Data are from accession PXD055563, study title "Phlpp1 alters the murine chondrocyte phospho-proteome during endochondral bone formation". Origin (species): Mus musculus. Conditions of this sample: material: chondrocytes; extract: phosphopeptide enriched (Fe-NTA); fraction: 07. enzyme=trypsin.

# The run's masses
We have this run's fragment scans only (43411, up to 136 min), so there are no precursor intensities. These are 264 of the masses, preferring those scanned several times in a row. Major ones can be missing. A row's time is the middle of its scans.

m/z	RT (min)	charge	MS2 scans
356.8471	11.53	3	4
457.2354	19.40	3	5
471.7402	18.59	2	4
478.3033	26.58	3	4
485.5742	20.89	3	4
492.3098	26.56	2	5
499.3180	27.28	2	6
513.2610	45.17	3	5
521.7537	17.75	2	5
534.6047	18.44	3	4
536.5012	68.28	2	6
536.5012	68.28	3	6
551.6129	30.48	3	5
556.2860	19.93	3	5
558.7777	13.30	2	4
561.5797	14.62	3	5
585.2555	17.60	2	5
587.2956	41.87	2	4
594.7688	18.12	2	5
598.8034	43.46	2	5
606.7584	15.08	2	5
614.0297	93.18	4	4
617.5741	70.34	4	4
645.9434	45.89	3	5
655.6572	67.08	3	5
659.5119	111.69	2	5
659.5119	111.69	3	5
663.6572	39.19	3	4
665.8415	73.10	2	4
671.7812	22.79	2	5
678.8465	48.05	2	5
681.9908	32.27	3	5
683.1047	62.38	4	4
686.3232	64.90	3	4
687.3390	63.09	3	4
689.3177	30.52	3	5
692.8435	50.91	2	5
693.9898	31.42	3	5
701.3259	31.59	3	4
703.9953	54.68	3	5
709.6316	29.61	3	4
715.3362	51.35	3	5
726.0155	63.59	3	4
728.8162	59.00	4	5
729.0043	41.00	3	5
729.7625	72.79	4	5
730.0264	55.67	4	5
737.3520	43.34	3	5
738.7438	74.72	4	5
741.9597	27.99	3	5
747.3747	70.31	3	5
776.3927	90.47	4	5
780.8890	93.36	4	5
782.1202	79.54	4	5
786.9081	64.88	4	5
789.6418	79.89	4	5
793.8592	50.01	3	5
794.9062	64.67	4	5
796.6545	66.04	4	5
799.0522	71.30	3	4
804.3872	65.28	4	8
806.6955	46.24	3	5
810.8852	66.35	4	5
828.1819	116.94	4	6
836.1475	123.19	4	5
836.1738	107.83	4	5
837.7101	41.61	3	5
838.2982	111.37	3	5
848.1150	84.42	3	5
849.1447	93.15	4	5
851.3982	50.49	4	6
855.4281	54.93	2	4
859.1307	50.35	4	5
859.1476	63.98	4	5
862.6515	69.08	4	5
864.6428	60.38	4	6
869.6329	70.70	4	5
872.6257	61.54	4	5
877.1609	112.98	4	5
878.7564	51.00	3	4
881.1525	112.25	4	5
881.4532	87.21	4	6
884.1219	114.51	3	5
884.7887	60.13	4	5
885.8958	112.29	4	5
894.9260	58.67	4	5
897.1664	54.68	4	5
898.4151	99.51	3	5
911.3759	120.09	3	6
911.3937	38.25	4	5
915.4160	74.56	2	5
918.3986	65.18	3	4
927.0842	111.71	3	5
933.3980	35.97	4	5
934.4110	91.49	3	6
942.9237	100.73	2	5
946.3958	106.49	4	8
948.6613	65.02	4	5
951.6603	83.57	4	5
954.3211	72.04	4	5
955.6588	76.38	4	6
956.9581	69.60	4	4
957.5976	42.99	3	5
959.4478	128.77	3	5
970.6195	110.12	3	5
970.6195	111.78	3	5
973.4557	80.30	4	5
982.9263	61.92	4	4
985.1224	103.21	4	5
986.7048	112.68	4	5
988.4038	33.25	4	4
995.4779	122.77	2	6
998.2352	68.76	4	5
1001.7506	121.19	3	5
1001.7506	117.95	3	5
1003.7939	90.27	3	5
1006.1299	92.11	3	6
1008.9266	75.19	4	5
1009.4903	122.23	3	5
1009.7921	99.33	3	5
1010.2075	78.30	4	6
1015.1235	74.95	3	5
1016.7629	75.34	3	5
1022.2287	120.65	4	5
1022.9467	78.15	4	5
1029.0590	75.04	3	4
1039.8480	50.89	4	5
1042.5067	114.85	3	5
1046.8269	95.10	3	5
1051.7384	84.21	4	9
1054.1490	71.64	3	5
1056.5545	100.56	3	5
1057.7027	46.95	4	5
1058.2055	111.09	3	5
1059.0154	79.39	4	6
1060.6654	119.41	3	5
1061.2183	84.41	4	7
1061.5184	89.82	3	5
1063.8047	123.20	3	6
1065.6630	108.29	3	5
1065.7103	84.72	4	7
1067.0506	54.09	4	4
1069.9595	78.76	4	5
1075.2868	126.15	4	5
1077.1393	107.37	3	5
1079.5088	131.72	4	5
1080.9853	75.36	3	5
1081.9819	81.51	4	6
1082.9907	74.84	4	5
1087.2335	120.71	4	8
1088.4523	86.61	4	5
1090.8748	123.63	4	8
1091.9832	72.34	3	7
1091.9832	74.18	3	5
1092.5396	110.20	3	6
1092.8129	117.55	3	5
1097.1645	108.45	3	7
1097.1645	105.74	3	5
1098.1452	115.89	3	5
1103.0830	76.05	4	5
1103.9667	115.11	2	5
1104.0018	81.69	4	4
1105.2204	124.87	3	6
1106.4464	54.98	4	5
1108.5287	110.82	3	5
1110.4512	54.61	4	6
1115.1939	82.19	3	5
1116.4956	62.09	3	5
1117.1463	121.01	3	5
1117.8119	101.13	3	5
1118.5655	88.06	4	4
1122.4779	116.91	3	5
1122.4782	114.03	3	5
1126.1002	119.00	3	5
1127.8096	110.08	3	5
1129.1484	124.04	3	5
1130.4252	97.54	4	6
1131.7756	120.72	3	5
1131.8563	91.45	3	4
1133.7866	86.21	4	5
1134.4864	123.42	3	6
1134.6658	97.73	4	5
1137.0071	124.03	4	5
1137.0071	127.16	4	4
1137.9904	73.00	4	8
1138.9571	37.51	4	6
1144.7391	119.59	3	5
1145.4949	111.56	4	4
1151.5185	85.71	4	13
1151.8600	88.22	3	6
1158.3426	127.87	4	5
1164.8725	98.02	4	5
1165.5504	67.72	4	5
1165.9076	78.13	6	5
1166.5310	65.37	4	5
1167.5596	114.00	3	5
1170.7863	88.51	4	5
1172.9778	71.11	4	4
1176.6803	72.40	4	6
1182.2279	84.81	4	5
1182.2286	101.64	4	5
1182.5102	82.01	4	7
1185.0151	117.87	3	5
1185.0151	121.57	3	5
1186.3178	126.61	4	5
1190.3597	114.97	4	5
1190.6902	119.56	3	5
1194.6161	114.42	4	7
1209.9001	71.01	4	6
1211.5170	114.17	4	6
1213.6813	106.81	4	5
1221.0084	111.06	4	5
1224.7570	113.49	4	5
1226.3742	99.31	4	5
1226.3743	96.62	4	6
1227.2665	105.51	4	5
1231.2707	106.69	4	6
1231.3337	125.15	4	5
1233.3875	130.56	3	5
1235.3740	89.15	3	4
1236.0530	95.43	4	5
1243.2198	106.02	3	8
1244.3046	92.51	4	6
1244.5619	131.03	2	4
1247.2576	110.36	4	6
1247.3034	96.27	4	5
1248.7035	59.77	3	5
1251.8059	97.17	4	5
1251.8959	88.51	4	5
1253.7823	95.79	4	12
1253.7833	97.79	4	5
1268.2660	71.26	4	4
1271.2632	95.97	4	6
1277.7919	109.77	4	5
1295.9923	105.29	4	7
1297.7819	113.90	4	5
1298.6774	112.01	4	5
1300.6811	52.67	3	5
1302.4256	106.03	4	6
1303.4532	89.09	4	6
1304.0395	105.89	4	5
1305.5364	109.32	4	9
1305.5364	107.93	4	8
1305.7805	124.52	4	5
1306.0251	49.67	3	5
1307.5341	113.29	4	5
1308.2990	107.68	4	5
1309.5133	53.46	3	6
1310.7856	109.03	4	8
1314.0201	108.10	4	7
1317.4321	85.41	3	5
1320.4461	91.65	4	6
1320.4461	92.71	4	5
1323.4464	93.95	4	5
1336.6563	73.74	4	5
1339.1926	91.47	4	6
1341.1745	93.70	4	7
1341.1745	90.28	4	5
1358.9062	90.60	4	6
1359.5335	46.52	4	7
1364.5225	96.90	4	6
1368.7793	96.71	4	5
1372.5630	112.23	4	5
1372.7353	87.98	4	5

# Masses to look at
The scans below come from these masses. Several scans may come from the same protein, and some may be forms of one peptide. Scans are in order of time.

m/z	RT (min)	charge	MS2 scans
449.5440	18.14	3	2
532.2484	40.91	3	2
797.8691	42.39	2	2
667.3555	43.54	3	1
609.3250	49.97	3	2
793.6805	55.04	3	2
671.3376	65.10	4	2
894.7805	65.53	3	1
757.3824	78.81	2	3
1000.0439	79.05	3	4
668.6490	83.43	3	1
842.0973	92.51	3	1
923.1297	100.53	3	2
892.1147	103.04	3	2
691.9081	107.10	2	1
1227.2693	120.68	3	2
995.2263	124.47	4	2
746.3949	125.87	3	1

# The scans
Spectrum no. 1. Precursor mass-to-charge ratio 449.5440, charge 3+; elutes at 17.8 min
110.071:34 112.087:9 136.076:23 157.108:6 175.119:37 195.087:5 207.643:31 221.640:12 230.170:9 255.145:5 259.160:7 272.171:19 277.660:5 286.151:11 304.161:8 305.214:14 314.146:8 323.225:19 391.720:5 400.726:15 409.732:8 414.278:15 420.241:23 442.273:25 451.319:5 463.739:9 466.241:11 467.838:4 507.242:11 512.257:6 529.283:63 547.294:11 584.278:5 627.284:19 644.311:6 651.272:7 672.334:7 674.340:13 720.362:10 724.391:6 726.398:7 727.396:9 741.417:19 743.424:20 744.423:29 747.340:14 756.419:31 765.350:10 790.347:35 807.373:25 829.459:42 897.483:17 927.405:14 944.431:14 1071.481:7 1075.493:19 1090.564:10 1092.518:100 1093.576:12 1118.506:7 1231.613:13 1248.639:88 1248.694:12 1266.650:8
Ranked matches:
1. (tmtpro)-HYDS(ph)RER	very strong
Fragment matches:
mz,ion
529.283,y4-H3PO4+
175.119,y1+
110.071,imm. H
442.273,b1+
807.373,y6-H3PO4+
136.076,imm. Y
414.278,a1+
305.214,intact tag
221.640,b1++
286.151,y2-H2O+
720.362,b3+
112.087,imm. R-NH3
304.161,y2+
644.311,y5-H3PO4+
157.108,y1-H2O+

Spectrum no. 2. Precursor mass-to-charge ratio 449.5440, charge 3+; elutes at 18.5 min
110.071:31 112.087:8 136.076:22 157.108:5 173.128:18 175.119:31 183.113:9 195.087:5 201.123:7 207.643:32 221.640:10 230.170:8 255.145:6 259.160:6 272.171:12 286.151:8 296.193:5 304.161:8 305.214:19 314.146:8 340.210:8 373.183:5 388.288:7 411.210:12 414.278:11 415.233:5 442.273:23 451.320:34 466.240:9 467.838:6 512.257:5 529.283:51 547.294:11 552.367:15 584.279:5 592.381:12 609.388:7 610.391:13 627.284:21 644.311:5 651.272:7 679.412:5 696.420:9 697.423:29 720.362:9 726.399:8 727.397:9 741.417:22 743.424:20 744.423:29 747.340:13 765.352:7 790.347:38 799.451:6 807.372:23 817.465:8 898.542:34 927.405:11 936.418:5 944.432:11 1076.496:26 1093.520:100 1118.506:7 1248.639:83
The same precursor as scan 1. Shared peaks include that scan's b1+, b1++, b3+, y1+ and y2+.
Ranked matches:
1. (tmtpro)-HYDS(ph)RER	very strong
Fragment matches:
mz,ion
529.283,y4-H3PO4+
175.119,y1+
110.071,imm. H
442.273,b1+
807.372,y6-H3PO4+
136.076,imm. Y
305.214,intact tag
414.278,a1+
221.640,b1++
720.362,b3+
286.151,y2-H2O+
112.087,imm. R-NH3
304.161,y2+
644.311,y5-H3PO4+
157.108,y1-H2O+

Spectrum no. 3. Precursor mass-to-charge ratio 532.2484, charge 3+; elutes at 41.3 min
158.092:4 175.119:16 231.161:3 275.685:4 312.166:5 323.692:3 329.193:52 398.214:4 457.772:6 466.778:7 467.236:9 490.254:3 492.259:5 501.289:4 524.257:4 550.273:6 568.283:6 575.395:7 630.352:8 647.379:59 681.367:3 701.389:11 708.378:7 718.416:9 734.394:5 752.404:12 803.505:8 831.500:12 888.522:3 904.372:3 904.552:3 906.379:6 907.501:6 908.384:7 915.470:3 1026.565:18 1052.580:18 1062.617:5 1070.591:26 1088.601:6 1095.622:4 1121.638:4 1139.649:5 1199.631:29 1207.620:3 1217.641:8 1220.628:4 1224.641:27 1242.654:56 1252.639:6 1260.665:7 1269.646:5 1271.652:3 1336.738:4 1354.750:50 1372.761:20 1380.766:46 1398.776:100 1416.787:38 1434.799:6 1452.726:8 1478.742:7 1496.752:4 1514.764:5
Ranked matches:
1. (tmtpro)-RADALTS(ph)S(ph)PGR	weak
2. (tmtpro)-RADALT(ph)SS(ph)PGR	weak
The doubt is over which residue is modified.
Fragment matches, taking the likeliest candidate:
mz,ion
647.379,b3+
329.193,y3+
175.119,y1+
831.500,b5+
701.389,b4-NH3+
718.416,b4+
803.505,a5+
630.352,b3-NH3+
466.778,b6++
550.273,b7++
457.772,b6-H2O++
312.166,y3-NH3+
501.289,b7-H3PO4++
398.214,y4-H3PO4+
158.092,y1-NH3+
231.161,b1++

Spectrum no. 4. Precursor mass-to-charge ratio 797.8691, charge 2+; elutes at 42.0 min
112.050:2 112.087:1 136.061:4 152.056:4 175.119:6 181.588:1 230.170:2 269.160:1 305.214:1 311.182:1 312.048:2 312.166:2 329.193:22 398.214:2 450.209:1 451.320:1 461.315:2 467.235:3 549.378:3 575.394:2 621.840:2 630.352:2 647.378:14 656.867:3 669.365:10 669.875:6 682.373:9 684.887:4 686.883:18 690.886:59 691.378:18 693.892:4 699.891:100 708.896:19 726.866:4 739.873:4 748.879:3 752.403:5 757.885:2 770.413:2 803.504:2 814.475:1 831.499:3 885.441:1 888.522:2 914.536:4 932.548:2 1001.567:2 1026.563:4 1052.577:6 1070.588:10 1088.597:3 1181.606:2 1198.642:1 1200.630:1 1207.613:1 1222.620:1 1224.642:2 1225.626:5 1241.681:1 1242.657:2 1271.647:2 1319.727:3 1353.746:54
Ranked matches:
1. (tmtpro)-RADALTS(ph)S(ph)PGR	strong
Fragment matches:
mz,ion
329.193,y3+
647.378,b3+
175.119,y1+
914.536,b6-H2O+
748.879,p-H3PO4++
831.499,b5+
461.315,b1+
312.166,y3-NH3+
803.504,a5+
630.352,b3-NH3+
932.548,b6+
398.214,y4-H3PO4+
1001.567,b7-H3PO4+
311.182,y3-H2O+
305.214,intact tag
112.087,imm. R-NH3
814.475,b5-NH3+

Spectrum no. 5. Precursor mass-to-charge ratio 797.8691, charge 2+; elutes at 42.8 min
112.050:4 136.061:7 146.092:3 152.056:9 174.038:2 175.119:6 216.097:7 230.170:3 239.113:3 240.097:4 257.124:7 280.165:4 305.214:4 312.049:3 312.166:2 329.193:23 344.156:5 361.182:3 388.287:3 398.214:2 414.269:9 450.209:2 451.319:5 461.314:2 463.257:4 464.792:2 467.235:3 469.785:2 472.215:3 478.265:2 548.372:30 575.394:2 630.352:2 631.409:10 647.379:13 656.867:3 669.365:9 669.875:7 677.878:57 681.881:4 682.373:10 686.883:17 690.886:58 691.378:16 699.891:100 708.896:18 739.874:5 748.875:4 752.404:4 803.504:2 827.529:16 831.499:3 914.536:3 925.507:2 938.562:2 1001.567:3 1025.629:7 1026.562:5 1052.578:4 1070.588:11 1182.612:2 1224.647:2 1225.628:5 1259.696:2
Same precursor as scan 4. The peaks in common include that scan's b1+, b3+, b5+, y1+ and y3+.
Ranked matches:
1. (tmtpro)-RADALTS(ph)S(ph)PGR	weak
2. (tmtpro)-RADALT(ph)SS(ph)PGR	very weak
The doubt is over which residue is modified.
Fragment matches, taking the likeliest candidate:
mz,ion
329.193,y3+
647.379,b3+
175.119,y1+
748.875,p-H3PO4++
305.214,intact tag
1001.567,b7-H3PO4+
914.536,b6-H2O+
831.499,b5+
630.352,b3-NH3+
398.214,y4-H3PO4+
461.314,b1+
803.504,a5+
312.166,y3-NH3+

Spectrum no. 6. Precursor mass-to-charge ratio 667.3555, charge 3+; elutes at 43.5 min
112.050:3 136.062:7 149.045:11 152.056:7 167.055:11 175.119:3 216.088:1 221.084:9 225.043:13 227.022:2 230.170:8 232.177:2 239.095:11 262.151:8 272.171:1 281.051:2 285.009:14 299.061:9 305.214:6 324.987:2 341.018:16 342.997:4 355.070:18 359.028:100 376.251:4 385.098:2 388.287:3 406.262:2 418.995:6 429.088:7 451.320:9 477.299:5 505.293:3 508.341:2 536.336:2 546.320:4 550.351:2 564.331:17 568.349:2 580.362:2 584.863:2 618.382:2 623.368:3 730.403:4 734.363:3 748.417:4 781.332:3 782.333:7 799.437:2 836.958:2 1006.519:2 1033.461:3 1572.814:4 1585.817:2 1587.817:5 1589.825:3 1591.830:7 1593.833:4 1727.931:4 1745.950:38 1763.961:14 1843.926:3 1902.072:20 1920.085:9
Ranked matches:
1. (tmtpro)-AEGGDS(ph)SK(tmtpro)EK(tmtpro)	strong
Fragment matches:
mz,ion
451.320,y1+
305.214,intact tag
477.299,a2+
376.251,b1+
734.363,b5+
505.293,b2+
550.351,y4++
580.362,y2+
584.863,y5-H3PO4++

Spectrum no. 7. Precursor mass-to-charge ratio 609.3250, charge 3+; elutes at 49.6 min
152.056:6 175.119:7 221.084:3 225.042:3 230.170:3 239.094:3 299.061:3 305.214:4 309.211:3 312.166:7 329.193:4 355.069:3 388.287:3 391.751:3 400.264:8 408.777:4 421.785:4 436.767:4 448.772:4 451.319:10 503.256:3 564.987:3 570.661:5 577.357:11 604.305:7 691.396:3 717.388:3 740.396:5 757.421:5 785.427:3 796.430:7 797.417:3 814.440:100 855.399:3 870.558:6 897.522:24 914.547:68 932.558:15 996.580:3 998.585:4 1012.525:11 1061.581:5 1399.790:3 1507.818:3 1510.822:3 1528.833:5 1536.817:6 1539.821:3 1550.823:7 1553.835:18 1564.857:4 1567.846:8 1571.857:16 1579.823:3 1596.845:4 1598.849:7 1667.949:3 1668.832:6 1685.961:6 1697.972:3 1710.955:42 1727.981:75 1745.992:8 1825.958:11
Ranked matches:
1. (tmtpro)-RRIS(ph)DPLTSSPGR	very strong
Fragment matches:
mz,ion
814.440,y8+
914.547,b5-H3PO4+
1825.958,p+
1012.525,b5+
400.264,b4-H3PO4++
175.119,y1+
312.166,y3-NH3+
796.430,y8-H2O+
604.305,y6+
329.193,y3+
305.214,intact tag
503.256,y5+
717.388,y7+
309.211,b2++
1399.790,b10-H3PO4+
797.417,y8-NH3+

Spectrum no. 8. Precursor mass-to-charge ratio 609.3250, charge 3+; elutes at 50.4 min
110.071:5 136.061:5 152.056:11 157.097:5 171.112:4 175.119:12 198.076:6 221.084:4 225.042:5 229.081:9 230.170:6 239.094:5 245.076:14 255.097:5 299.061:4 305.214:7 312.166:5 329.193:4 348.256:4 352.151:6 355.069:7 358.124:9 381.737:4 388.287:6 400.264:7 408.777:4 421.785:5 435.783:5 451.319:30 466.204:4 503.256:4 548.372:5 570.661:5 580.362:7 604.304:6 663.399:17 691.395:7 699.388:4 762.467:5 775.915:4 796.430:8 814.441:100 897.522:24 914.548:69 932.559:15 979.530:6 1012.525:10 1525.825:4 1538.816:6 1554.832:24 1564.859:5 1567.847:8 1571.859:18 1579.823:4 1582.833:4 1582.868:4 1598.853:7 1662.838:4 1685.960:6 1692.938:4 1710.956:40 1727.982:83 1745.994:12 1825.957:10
Same precursor as scan 7. Shared peaks include that scan's b5+, y1+, y3+, y5+, y6+ and y8+.
Ranked matches:
1. (tmtpro)-RRIS(ph)DPLTSSPGR	very strong
Fragment matches:
mz,ion
814.441,y8+
914.548,b5-H3PO4+
175.119,y1+
1825.957,p+
1012.525,b5+
796.430,y8-H2O+
400.264,b4-H3PO4++
305.214,intact tag
604.304,y6+
312.166,y3-NH3+
329.193,y3+
503.256,y5+

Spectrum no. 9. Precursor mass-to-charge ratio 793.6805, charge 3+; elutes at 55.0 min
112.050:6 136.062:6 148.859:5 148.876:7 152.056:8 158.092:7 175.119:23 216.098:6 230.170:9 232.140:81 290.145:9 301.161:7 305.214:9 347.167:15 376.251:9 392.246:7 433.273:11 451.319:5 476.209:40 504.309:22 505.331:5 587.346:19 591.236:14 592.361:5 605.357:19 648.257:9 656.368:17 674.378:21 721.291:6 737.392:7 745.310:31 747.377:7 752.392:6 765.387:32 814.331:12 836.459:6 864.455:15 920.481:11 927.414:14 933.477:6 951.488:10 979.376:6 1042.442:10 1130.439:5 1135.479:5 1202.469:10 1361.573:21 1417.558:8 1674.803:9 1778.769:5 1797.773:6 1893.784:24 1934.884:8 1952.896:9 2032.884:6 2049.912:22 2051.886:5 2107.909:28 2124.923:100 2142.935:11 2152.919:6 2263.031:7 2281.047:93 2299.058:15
Ranked matches:
1. (tmtpro)-AGATC(cam)VSQC(cam)DLS(ph)PGN(deam)GEDR	strong
Fragment matches:
mz,ion
476.209,y4+
765.387,b5+
745.310,y7+
175.119,y1+
504.309,b3+
605.357,b4+
587.346,b4-H2O+
864.455,b6+
591.236,y5+
927.414,y9-H3PO4+
814.331,y8-H3PO4+
433.273,b2+
951.488,b7+
1042.442,y10-H3PO4+
1202.469,y11-H3PO4+
376.251,b1+
648.257,y6+
305.214,intact tag
290.145,y2+
1417.558,y13-H3PO4+
747.377,b5-H2O+
737.392,a5+
158.092,y1-NH3+
836.459,a6+
933.477,b7-H2O+

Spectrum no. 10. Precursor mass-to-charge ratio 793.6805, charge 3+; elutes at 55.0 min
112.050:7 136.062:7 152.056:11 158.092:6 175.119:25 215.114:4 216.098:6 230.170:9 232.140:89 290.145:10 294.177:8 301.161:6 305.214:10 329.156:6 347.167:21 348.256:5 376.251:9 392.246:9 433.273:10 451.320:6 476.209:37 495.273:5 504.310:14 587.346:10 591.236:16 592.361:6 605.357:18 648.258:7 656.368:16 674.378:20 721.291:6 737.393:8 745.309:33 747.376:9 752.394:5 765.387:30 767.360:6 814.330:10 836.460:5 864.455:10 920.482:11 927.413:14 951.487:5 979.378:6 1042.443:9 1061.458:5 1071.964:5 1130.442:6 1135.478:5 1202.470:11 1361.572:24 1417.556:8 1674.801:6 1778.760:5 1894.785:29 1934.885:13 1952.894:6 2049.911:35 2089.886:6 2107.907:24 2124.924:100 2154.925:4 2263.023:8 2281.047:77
Same precursor as scan 9 and at about the same time. Recurring here: scan 9's b6+, b7+, y1+, y2+, y4+, y5+, y6+ and y7+.
Ranked matches:
1. (tmtpro)-AGATC(cam)VSQC(cam)DLS(ph)PGN(deam)GEDR	strong
Fragment matches:
mz,ion
476.209,y4+
745.309,y7+
765.387,b5+
175.119,y1+
605.357,b4+
591.236,y5+
927.413,y9-H3PO4+
504.310,b3+
1202.470,y11-H3PO4+
864.455,b6+
305.214,intact tag
290.145,y2+
587.346,b4-H2O+
814.330,y8-H3PO4+
433.273,b2+
747.376,b5-H2O+
376.251,b1+
1042.443,y10-H3PO4+
737.393,a5+
1417.556,y13-H3PO4+
648.258,y6+
158.092,y1-NH3+
951.487,b7+
836.460,a6+
348.256,a1+

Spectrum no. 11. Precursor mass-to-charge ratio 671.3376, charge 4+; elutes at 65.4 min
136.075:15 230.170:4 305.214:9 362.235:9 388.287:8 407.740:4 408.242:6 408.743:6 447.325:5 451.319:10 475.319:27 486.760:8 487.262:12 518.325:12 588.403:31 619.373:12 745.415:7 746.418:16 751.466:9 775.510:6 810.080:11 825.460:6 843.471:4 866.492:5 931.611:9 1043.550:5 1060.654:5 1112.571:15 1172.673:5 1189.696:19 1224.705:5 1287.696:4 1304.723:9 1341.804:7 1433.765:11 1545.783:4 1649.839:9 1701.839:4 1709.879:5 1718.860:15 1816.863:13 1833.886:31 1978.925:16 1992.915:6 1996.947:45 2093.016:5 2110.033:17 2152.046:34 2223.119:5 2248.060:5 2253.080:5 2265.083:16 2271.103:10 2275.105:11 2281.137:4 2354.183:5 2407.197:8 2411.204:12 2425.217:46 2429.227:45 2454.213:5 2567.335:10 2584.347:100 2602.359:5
Ranked matches:
1. (tmtpro)-GLLYDS(ph)SEEDEERPARK(tmtpro)	moderate
2. (tmtpro)-GLLYDSS(ph)EEDEERPARK(tmtpro)	very weak
The doubt is over which residue is modified.
Fragment matches, taking the likeliest candidate:
mz,ion
1996.947,y14-H3PO4+
1833.886,y13-H3PO4+
588.403,b3+
475.319,b2+
1189.696,y7+
2110.033,y15-H3PO4+
1718.860,y12-H3PO4+
136.075,imm. Y
1433.765,y9+
451.319,y1+
305.214,intact tag
1649.839,y11+
362.235,b1+
931.611,y5+
1304.723,y8+
751.466,b4+
775.510,y4+
1060.654,y6+
447.325,a2+
2223.119,y16-H3PO4+
866.492,b5+
1172.673,y7-NH3+
1287.696,y8-NH3+
1545.783,y10-NH3+

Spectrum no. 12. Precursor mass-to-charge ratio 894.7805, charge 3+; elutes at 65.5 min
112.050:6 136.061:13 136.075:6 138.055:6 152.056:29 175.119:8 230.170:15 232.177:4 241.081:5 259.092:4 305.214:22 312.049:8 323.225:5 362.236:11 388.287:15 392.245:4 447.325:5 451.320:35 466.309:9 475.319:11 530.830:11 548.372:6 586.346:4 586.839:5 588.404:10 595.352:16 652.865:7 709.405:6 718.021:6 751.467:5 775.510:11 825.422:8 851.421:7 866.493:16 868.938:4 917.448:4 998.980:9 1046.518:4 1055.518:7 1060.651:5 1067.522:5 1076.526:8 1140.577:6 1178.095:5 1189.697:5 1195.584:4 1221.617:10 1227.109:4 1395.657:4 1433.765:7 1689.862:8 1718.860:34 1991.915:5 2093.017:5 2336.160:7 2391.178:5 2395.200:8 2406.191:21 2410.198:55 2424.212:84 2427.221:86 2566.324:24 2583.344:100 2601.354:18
Ranked matches:
1. (tmtpro)-GLLYDS(ph)SEEDEERPARK(tmtpro)	strong
Fragment matches:
mz,ion
451.320,y1+
1718.860,y12-H3PO4+
305.214,intact tag
595.352,y7++
866.493,b5+
530.830,y6++
775.510,y4+
362.236,b1+
475.319,b2+
588.404,b3+
998.980,y14-H3PO4++
466.309,y5++
825.422,y11++
652.865,y8++
1055.518,y15-H3PO4++
1433.765,y9+
136.075,imm. Y
1189.697,y7+
1067.522,b16-H3PO4++
751.467,b4+
447.325,a2+
586.839,y7-NH3++
1060.651,y6+
586.346,y7-H2O++
917.448,y13-H3PO4++
1395.657,b10-H3PO4+

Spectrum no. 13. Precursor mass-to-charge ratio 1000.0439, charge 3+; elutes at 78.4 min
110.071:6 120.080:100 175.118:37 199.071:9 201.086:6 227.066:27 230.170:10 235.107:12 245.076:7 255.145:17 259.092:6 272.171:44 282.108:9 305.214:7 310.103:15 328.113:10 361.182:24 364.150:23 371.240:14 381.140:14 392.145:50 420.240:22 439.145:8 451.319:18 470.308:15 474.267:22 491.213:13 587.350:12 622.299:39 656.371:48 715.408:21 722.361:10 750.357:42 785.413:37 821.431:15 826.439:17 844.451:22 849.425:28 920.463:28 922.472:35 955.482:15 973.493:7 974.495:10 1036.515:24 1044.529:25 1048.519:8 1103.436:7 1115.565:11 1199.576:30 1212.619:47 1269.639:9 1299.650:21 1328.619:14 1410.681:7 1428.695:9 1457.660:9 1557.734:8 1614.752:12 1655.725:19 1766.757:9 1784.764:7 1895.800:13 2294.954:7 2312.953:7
Ranked matches:
1. (ac)-SDFVES(ph)EAEES(ph)EEEYNHEGEVVPR	very strong
Fragment matches:
mz,ion
120.080,imm. F
392.145,b3+
656.371,y6+
272.171,y2+
175.118,y1+
785.413,y7+
922.472,y8+
1199.576,y10+
227.066,b2-H2O+
1036.515,y9+
364.150,a3+
1655.725,y14-H3PO4+
255.145,y2-NH3+
470.308,y4+
371.240,y3+
1328.619,y11+
491.213,b4+
1457.660,y12+
245.076,b2+
1784.764,y15-H3PO4+
201.086,int. EA
110.071,imm. H
259.092,int. EE

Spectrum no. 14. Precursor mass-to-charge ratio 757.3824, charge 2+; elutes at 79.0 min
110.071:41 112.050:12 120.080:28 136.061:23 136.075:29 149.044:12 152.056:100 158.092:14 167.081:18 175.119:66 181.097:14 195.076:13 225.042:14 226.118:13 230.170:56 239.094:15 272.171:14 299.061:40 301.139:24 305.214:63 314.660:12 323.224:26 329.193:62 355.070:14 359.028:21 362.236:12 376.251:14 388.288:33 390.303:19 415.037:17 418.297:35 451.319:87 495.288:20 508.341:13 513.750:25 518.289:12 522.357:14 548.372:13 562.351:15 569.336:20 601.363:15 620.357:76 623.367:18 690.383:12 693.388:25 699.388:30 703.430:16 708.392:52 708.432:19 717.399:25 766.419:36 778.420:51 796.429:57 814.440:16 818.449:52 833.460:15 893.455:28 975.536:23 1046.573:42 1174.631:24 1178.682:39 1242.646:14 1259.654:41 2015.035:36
Ranked matches:
1. (tmtpro)-ISDPLTSS(ph)PGR	moderate
2. (tmtpro)-ISDPLTS(ph)SPGR	very weak
3. (tmtpro)-ISDPLT(ph)SSPGR	very weak
The doubt is over which residue is modified.
Fragment matches, taking the likeliest candidate:
mz,ion
620.357,b3+
175.119,y1+
305.214,intact tag
329.193,y3+
796.429,y8-H3PO4+
708.392,p-H3PO4++
418.297,b1+
390.303,a1+
158.092,y1-NH3+

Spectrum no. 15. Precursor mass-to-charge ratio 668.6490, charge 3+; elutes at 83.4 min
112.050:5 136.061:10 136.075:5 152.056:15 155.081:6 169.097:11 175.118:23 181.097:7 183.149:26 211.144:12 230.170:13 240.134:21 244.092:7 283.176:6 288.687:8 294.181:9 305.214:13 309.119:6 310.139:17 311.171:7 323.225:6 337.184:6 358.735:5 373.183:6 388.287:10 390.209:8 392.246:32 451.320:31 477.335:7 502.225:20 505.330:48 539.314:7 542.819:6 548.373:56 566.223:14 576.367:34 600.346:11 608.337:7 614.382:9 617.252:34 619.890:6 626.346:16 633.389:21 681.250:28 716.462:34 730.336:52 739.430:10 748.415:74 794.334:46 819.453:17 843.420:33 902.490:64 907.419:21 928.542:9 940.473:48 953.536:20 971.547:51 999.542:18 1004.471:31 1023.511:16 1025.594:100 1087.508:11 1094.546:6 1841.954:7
Ranked matches:
1. (tmtpro)-SIAGDAT(ph)PLLDEM(ox)DR	very strong
Fragment matches:
mz,ion
748.415,b5+
902.490,b7-H3PO4+
548.373,a3+
730.336,y6-CH4SO+
940.473,y8-CH4SO+
505.330,b2+
794.334,y6+
576.367,b3+
617.252,y5-CH4SO+
843.420,y7-CH4SO+
392.246,b1+
1004.471,y8+
681.250,y5+
183.149,int. PL-CO
175.118,y1+
633.389,b4+
907.419,y7+
502.225,y4-CH4SO+
999.542,b8-H3PO4+
819.453,b6+
566.223,y4+
305.214,intact tag
211.144,int. PL
1087.508,y9-H3PO4+
244.092,int. AGD
477.335,a2+
373.183,y3-CH4SO+

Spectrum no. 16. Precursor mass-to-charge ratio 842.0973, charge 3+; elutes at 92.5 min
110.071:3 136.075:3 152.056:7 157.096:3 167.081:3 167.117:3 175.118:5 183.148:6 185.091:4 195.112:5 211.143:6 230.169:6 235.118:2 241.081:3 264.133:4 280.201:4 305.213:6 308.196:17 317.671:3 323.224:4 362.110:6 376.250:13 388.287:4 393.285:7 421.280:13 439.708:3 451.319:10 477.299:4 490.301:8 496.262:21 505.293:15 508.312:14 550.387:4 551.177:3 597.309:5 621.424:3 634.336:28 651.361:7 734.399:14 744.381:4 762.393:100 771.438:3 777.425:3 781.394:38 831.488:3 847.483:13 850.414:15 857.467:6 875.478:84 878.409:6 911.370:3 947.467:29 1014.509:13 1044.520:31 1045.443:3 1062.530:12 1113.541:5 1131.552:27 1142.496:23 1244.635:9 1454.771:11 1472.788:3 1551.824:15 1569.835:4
Ranked matches:
1. (tmtpro)-AEEQLPPLLSPPS(ph)PSTPHSR	very strong
Fragment matches:
mz,ion
762.393,b4+
875.478,b5+
781.394,y7+
1044.520,y10-H3PO4+
947.467,y9-H3PO4+
634.336,b3+
1131.552,y11-H3PO4+
1142.496,y10+
496.262,y4+
308.196,int. LPP
1551.824,y15-H3PO4+
850.414,y8-H3PO4+
505.293,b2+
734.399,a4+
508.312,int. PPLLS
421.280,int. LPPL
847.483,a5+
376.250,b1+
1454.771,y14-H3PO4+
1244.635,y12-H3PO4+
183.148,int. LP-CO
305.213,intact tag
362.110,int. PPS(ph)
211.143,int. LP
857.467,b5-H2O+
195.112,int. PP
597.309,y5+
175.118,y1+
744.381,b4-H2O+
477.299,a2+
185.091,int. SP
1045.443,y9+
157.096,int. SP-CO
110.071,imm. H
167.117,int. PP-CO
167.081,int. SP-H2O
235.118,int. PH

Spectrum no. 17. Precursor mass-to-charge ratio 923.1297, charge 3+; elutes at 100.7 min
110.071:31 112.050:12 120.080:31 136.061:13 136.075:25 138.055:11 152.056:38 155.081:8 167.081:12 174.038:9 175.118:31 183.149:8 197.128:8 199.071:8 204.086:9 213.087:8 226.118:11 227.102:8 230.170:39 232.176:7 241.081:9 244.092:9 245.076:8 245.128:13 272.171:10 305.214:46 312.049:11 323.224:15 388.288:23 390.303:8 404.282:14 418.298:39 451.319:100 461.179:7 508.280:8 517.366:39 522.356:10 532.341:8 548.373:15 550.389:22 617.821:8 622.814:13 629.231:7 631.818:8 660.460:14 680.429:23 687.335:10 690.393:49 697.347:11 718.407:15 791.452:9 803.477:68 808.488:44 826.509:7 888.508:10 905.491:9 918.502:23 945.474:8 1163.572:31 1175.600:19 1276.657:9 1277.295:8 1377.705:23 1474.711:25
Ranked matches:
1. (tmtpro)-LVYQHDDSETIEDDIPFVATR	very strong
Fragment matches:
mz,ion
803.477,y7+
690.393,y6+
305.214,intact tag
808.488,b4+
517.366,b2+
418.298,b1+
175.118,y1+
120.080,imm. F
110.071,imm. H
1474.711,b10-H2O+
136.075,imm. Y
680.429,b3+
918.502,y8+
1175.600,b7+
245.128,int. PF
622.814,b8-H2O++
687.335,b9-H2O++
631.818,b8++
245.076,int. ED
390.303,a1+

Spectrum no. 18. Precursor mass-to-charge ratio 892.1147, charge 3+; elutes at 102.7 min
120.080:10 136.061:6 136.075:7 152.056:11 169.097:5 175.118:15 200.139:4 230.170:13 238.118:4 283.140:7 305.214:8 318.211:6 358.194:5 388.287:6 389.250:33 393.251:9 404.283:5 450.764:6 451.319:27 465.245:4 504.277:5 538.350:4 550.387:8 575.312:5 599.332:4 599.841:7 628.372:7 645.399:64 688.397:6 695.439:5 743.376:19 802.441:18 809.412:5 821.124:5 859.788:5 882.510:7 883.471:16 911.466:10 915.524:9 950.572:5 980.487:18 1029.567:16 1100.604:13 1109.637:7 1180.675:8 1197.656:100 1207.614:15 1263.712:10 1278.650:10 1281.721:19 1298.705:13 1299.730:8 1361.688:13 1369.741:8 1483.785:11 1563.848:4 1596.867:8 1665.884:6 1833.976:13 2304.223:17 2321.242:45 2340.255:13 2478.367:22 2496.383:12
Ranked matches:
1. (tmtpro)-TRT(ph)PAS(ph)INATPANINLADLTR	moderate
2. (tmtpro)-T(ph)RTPAS(ph)INATPANINLADLTR	very weak
The doubt is over which residue is modified.
Fragment matches, taking the likeliest candidate:
mz,ion
1197.656,y11+
645.399,b3-H3PO4+
389.250,y3+
743.376,b3+
980.487,b6-H3PO4+
802.441,y7+
883.471,a5+
1029.567,y9+
175.118,y1+
1207.614,b8-H3PO4+
1833.976,y18-H3PO4+
1298.705,y12+
1100.604,y10+
1483.785,y14+
1278.650,b9-H3PO4+
911.466,b5+
915.524,y8+
305.214,intact tag
1596.867,y15+
1369.741,y13+
283.140,int. PAN
688.397,y6+
1665.884,y16-H3PO4+
504.277,y4+
575.312,y5+
169.097,int. PA
599.332,y11++

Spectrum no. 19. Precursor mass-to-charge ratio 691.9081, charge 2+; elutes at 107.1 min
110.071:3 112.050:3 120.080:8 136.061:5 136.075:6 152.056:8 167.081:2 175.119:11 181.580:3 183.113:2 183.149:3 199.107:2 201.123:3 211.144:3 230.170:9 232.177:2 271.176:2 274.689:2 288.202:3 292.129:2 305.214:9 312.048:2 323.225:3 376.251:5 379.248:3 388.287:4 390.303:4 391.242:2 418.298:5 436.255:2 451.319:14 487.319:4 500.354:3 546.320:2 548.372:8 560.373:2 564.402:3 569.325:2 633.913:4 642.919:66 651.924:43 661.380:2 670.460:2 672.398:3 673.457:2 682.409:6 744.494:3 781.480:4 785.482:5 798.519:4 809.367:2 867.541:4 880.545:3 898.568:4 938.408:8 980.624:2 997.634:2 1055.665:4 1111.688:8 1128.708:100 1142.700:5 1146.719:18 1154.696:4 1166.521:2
Ranked matches:
1. (tmtpro)-LS(ph)QGILVIR	very strong
Fragment matches:
mz,ion
642.919,p-H3PO4++
175.119,y1+
305.214,intact tag
785.482,b5-H3PO4+
418.298,b1+
898.568,b6-H3PO4+
487.319,b2-H3PO4+
798.519,y7+
867.541,y8-H3PO4+
390.303,a1+
672.398,b4-H3PO4+
500.354,y4+
288.202,y2+
670.460,y6+
997.634,b7-H3PO4+
271.176,y2-NH3+

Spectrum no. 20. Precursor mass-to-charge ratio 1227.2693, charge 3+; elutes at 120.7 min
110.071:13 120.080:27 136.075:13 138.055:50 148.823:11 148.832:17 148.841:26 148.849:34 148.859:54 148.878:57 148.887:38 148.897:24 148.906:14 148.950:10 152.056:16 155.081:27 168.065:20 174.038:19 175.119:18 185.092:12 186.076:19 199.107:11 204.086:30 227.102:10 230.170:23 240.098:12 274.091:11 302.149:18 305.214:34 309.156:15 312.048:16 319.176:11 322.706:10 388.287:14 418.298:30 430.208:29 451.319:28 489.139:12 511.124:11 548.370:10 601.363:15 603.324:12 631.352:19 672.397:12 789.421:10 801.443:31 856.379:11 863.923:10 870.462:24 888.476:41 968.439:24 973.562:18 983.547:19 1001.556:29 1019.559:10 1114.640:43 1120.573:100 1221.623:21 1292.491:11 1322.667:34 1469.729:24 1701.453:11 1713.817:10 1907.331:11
Ranked matches:
1. (tmtpro)-LGGS(ph)AESLIPGFQPTQGDAFTTPSFSAGTGLQR	strong
Fragment matches:
mz,ion
1120.573,y11+
1114.640,b9-H3PO4+
888.476,b7-H3PO4+
305.214,intact tag
1322.667,y13+
801.443,b6-H3PO4+
418.298,b1+
430.208,int. PGFQ
1001.556,b8-H3PO4+
120.080,imm. F
1469.729,y14+
968.439,b7-H2O+
1221.623,y12+
631.352,y6+
302.149,int. PGF
175.119,y1+
601.363,b4-H3PO4+
672.397,b5-H3PO4+
789.421,y8+

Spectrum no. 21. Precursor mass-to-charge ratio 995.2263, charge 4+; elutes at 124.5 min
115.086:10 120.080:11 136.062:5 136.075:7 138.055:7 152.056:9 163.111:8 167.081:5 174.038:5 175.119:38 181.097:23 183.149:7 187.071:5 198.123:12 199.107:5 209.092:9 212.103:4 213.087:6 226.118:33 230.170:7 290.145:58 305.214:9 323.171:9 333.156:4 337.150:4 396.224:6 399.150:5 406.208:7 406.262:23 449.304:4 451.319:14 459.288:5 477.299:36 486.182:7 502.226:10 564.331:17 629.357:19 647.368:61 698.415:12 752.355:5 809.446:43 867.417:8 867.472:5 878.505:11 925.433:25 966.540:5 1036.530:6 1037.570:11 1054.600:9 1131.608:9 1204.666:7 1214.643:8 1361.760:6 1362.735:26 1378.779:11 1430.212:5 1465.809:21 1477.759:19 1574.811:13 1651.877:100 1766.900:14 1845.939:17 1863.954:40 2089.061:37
Ranked matches: no reliable match

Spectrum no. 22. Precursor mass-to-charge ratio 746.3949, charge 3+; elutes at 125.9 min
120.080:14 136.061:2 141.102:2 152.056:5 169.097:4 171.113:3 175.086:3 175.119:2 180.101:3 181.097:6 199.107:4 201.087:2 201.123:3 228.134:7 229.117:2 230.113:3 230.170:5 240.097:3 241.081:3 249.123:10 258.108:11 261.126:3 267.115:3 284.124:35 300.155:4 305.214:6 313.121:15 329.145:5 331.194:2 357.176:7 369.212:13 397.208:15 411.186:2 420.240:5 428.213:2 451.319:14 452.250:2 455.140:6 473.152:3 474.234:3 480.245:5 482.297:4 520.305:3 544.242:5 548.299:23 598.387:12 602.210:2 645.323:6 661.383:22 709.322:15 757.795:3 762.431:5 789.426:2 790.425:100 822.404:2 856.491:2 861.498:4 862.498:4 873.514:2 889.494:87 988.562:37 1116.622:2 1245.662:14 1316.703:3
Ranked matches:
1. (tmtpro)-DQLEVVQEAVLPADIM(ox)F	very strong
Fragment matches:
mz,ion
790.425,b4+
889.494,b5+
988.562,b6+
284.124,int. PAD
548.299,b2+
661.383,b3+
313.121,y2+
397.208,int. LPAD
709.322,y6+
1245.662,b8+
120.080,imm. F
258.108,int. QE
249.123,y2-CH4SO+
228.134,int. VQ
357.176,int. VQE
645.323,y6-CH4SO+
305.214,intact tag
420.240,b1+
329.145,int. QEA
762.431,a4+
544.242,int. PADIM(ox)
300.155,int. EAV
862.498,a5+ M+1
861.498,a5+
169.097,int. PA
1316.703,b9+
230.113,int. QE-CO
261.126,int. IM(ox)
171.113,int. AV
201.123,int. EV-CO
520.305,a2+
240.097,int. QE-H2O
1116.622,b7+
141.102,int. PA-CO
428.213,int. VQEA
229.117,int. EV
822.404,y7+
201.087,int. EA

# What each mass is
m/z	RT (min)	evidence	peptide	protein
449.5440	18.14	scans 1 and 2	(tmtpro)-HYDS(ph)RER	Paat
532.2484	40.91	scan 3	(tmtpro)-RADALTS(ph)S(ph)PGR (site uncertain)	Mcm2
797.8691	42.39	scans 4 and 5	(tmtpro)-RADALTS(ph)S(ph)PGR	Mcm2
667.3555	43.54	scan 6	(tmtpro)-AEGGDS(ph)SK(tmtpro)EK(tmtpro)	Ddx46
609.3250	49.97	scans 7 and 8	(tmtpro)-RRIS(ph)DPLTSSPGR	Mcm2
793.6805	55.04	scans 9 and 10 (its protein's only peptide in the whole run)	(tmtpro)-AGATC(cam)VSQC(cam)DLS(ph)PGN(deam)GEDR	Ctu1 (rests on one peptide)
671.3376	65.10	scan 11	(tmtpro)-GLLYDS(ph)SEEDEERPARK(tmtpro) (site uncertain)	Mcm2
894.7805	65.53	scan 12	(tmtpro)-GLLYDS(ph)SEEDEERPARK(tmtpro)	Mcm2
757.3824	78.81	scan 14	(tmtpro)-ISDPLTSS(ph)PGR (site uncertain)	Mcm2
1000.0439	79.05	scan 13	(ac)-SDFVES(ph)EAEES(ph)EEEYNHEGEVVPR	Supt6h
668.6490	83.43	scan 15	(tmtpro)-SIAGDAT(ph)PLLDEM(ox)DR	Supt6h
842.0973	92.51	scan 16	(tmtpro)-AEEQLPPLLSPPS(ph)PSTPHSR	Mprip
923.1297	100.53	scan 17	(tmtpro)-LVYQHDDSETIEDDIPFVATR	Cspg4
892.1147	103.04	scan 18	(tmtpro)-TRT(ph)PAS(ph)INATPANINLADLTR (site uncertain)	Supt6h
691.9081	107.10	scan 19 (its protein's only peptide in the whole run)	(tmtpro)-LS(ph)QGILVIR	Yju2b (rests on one peptide)
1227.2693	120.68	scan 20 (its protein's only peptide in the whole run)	(tmtpro)-LGGS(ph)AESLIPGFQPTQGDAFTTPSFSAGTGLQR	Aak1 (rests on one peptide)
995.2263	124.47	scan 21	no label	-
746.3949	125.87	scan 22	(tmtpro)-DQLEVVQEAVLPADIM(ox)F	Cspg4

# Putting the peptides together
- Scans 3, 4, 5, 7, 8, 11, 12 and 14: 4 peptides of DNA replication licensing factor MCM2 (Mcm2, P97310). These scans cover residues 18-30, 34-44 and 134-150 of its 904 residues.
- Scans 13, 15 and 18: 3 peptides of Transcription elongation factor SPT6 (Supt6h, Q62383). These scans cover residues 2-25, 1530-1550 and 1712-1726 of its 1726 residues.
- Scans 17 and 22: 2 peptides of Chondroitin sulfate proteoglycan 4 (Cspg4, Q8VHY0). These scans cover residues 975-995 and 1265-1281 of its 2327 residues.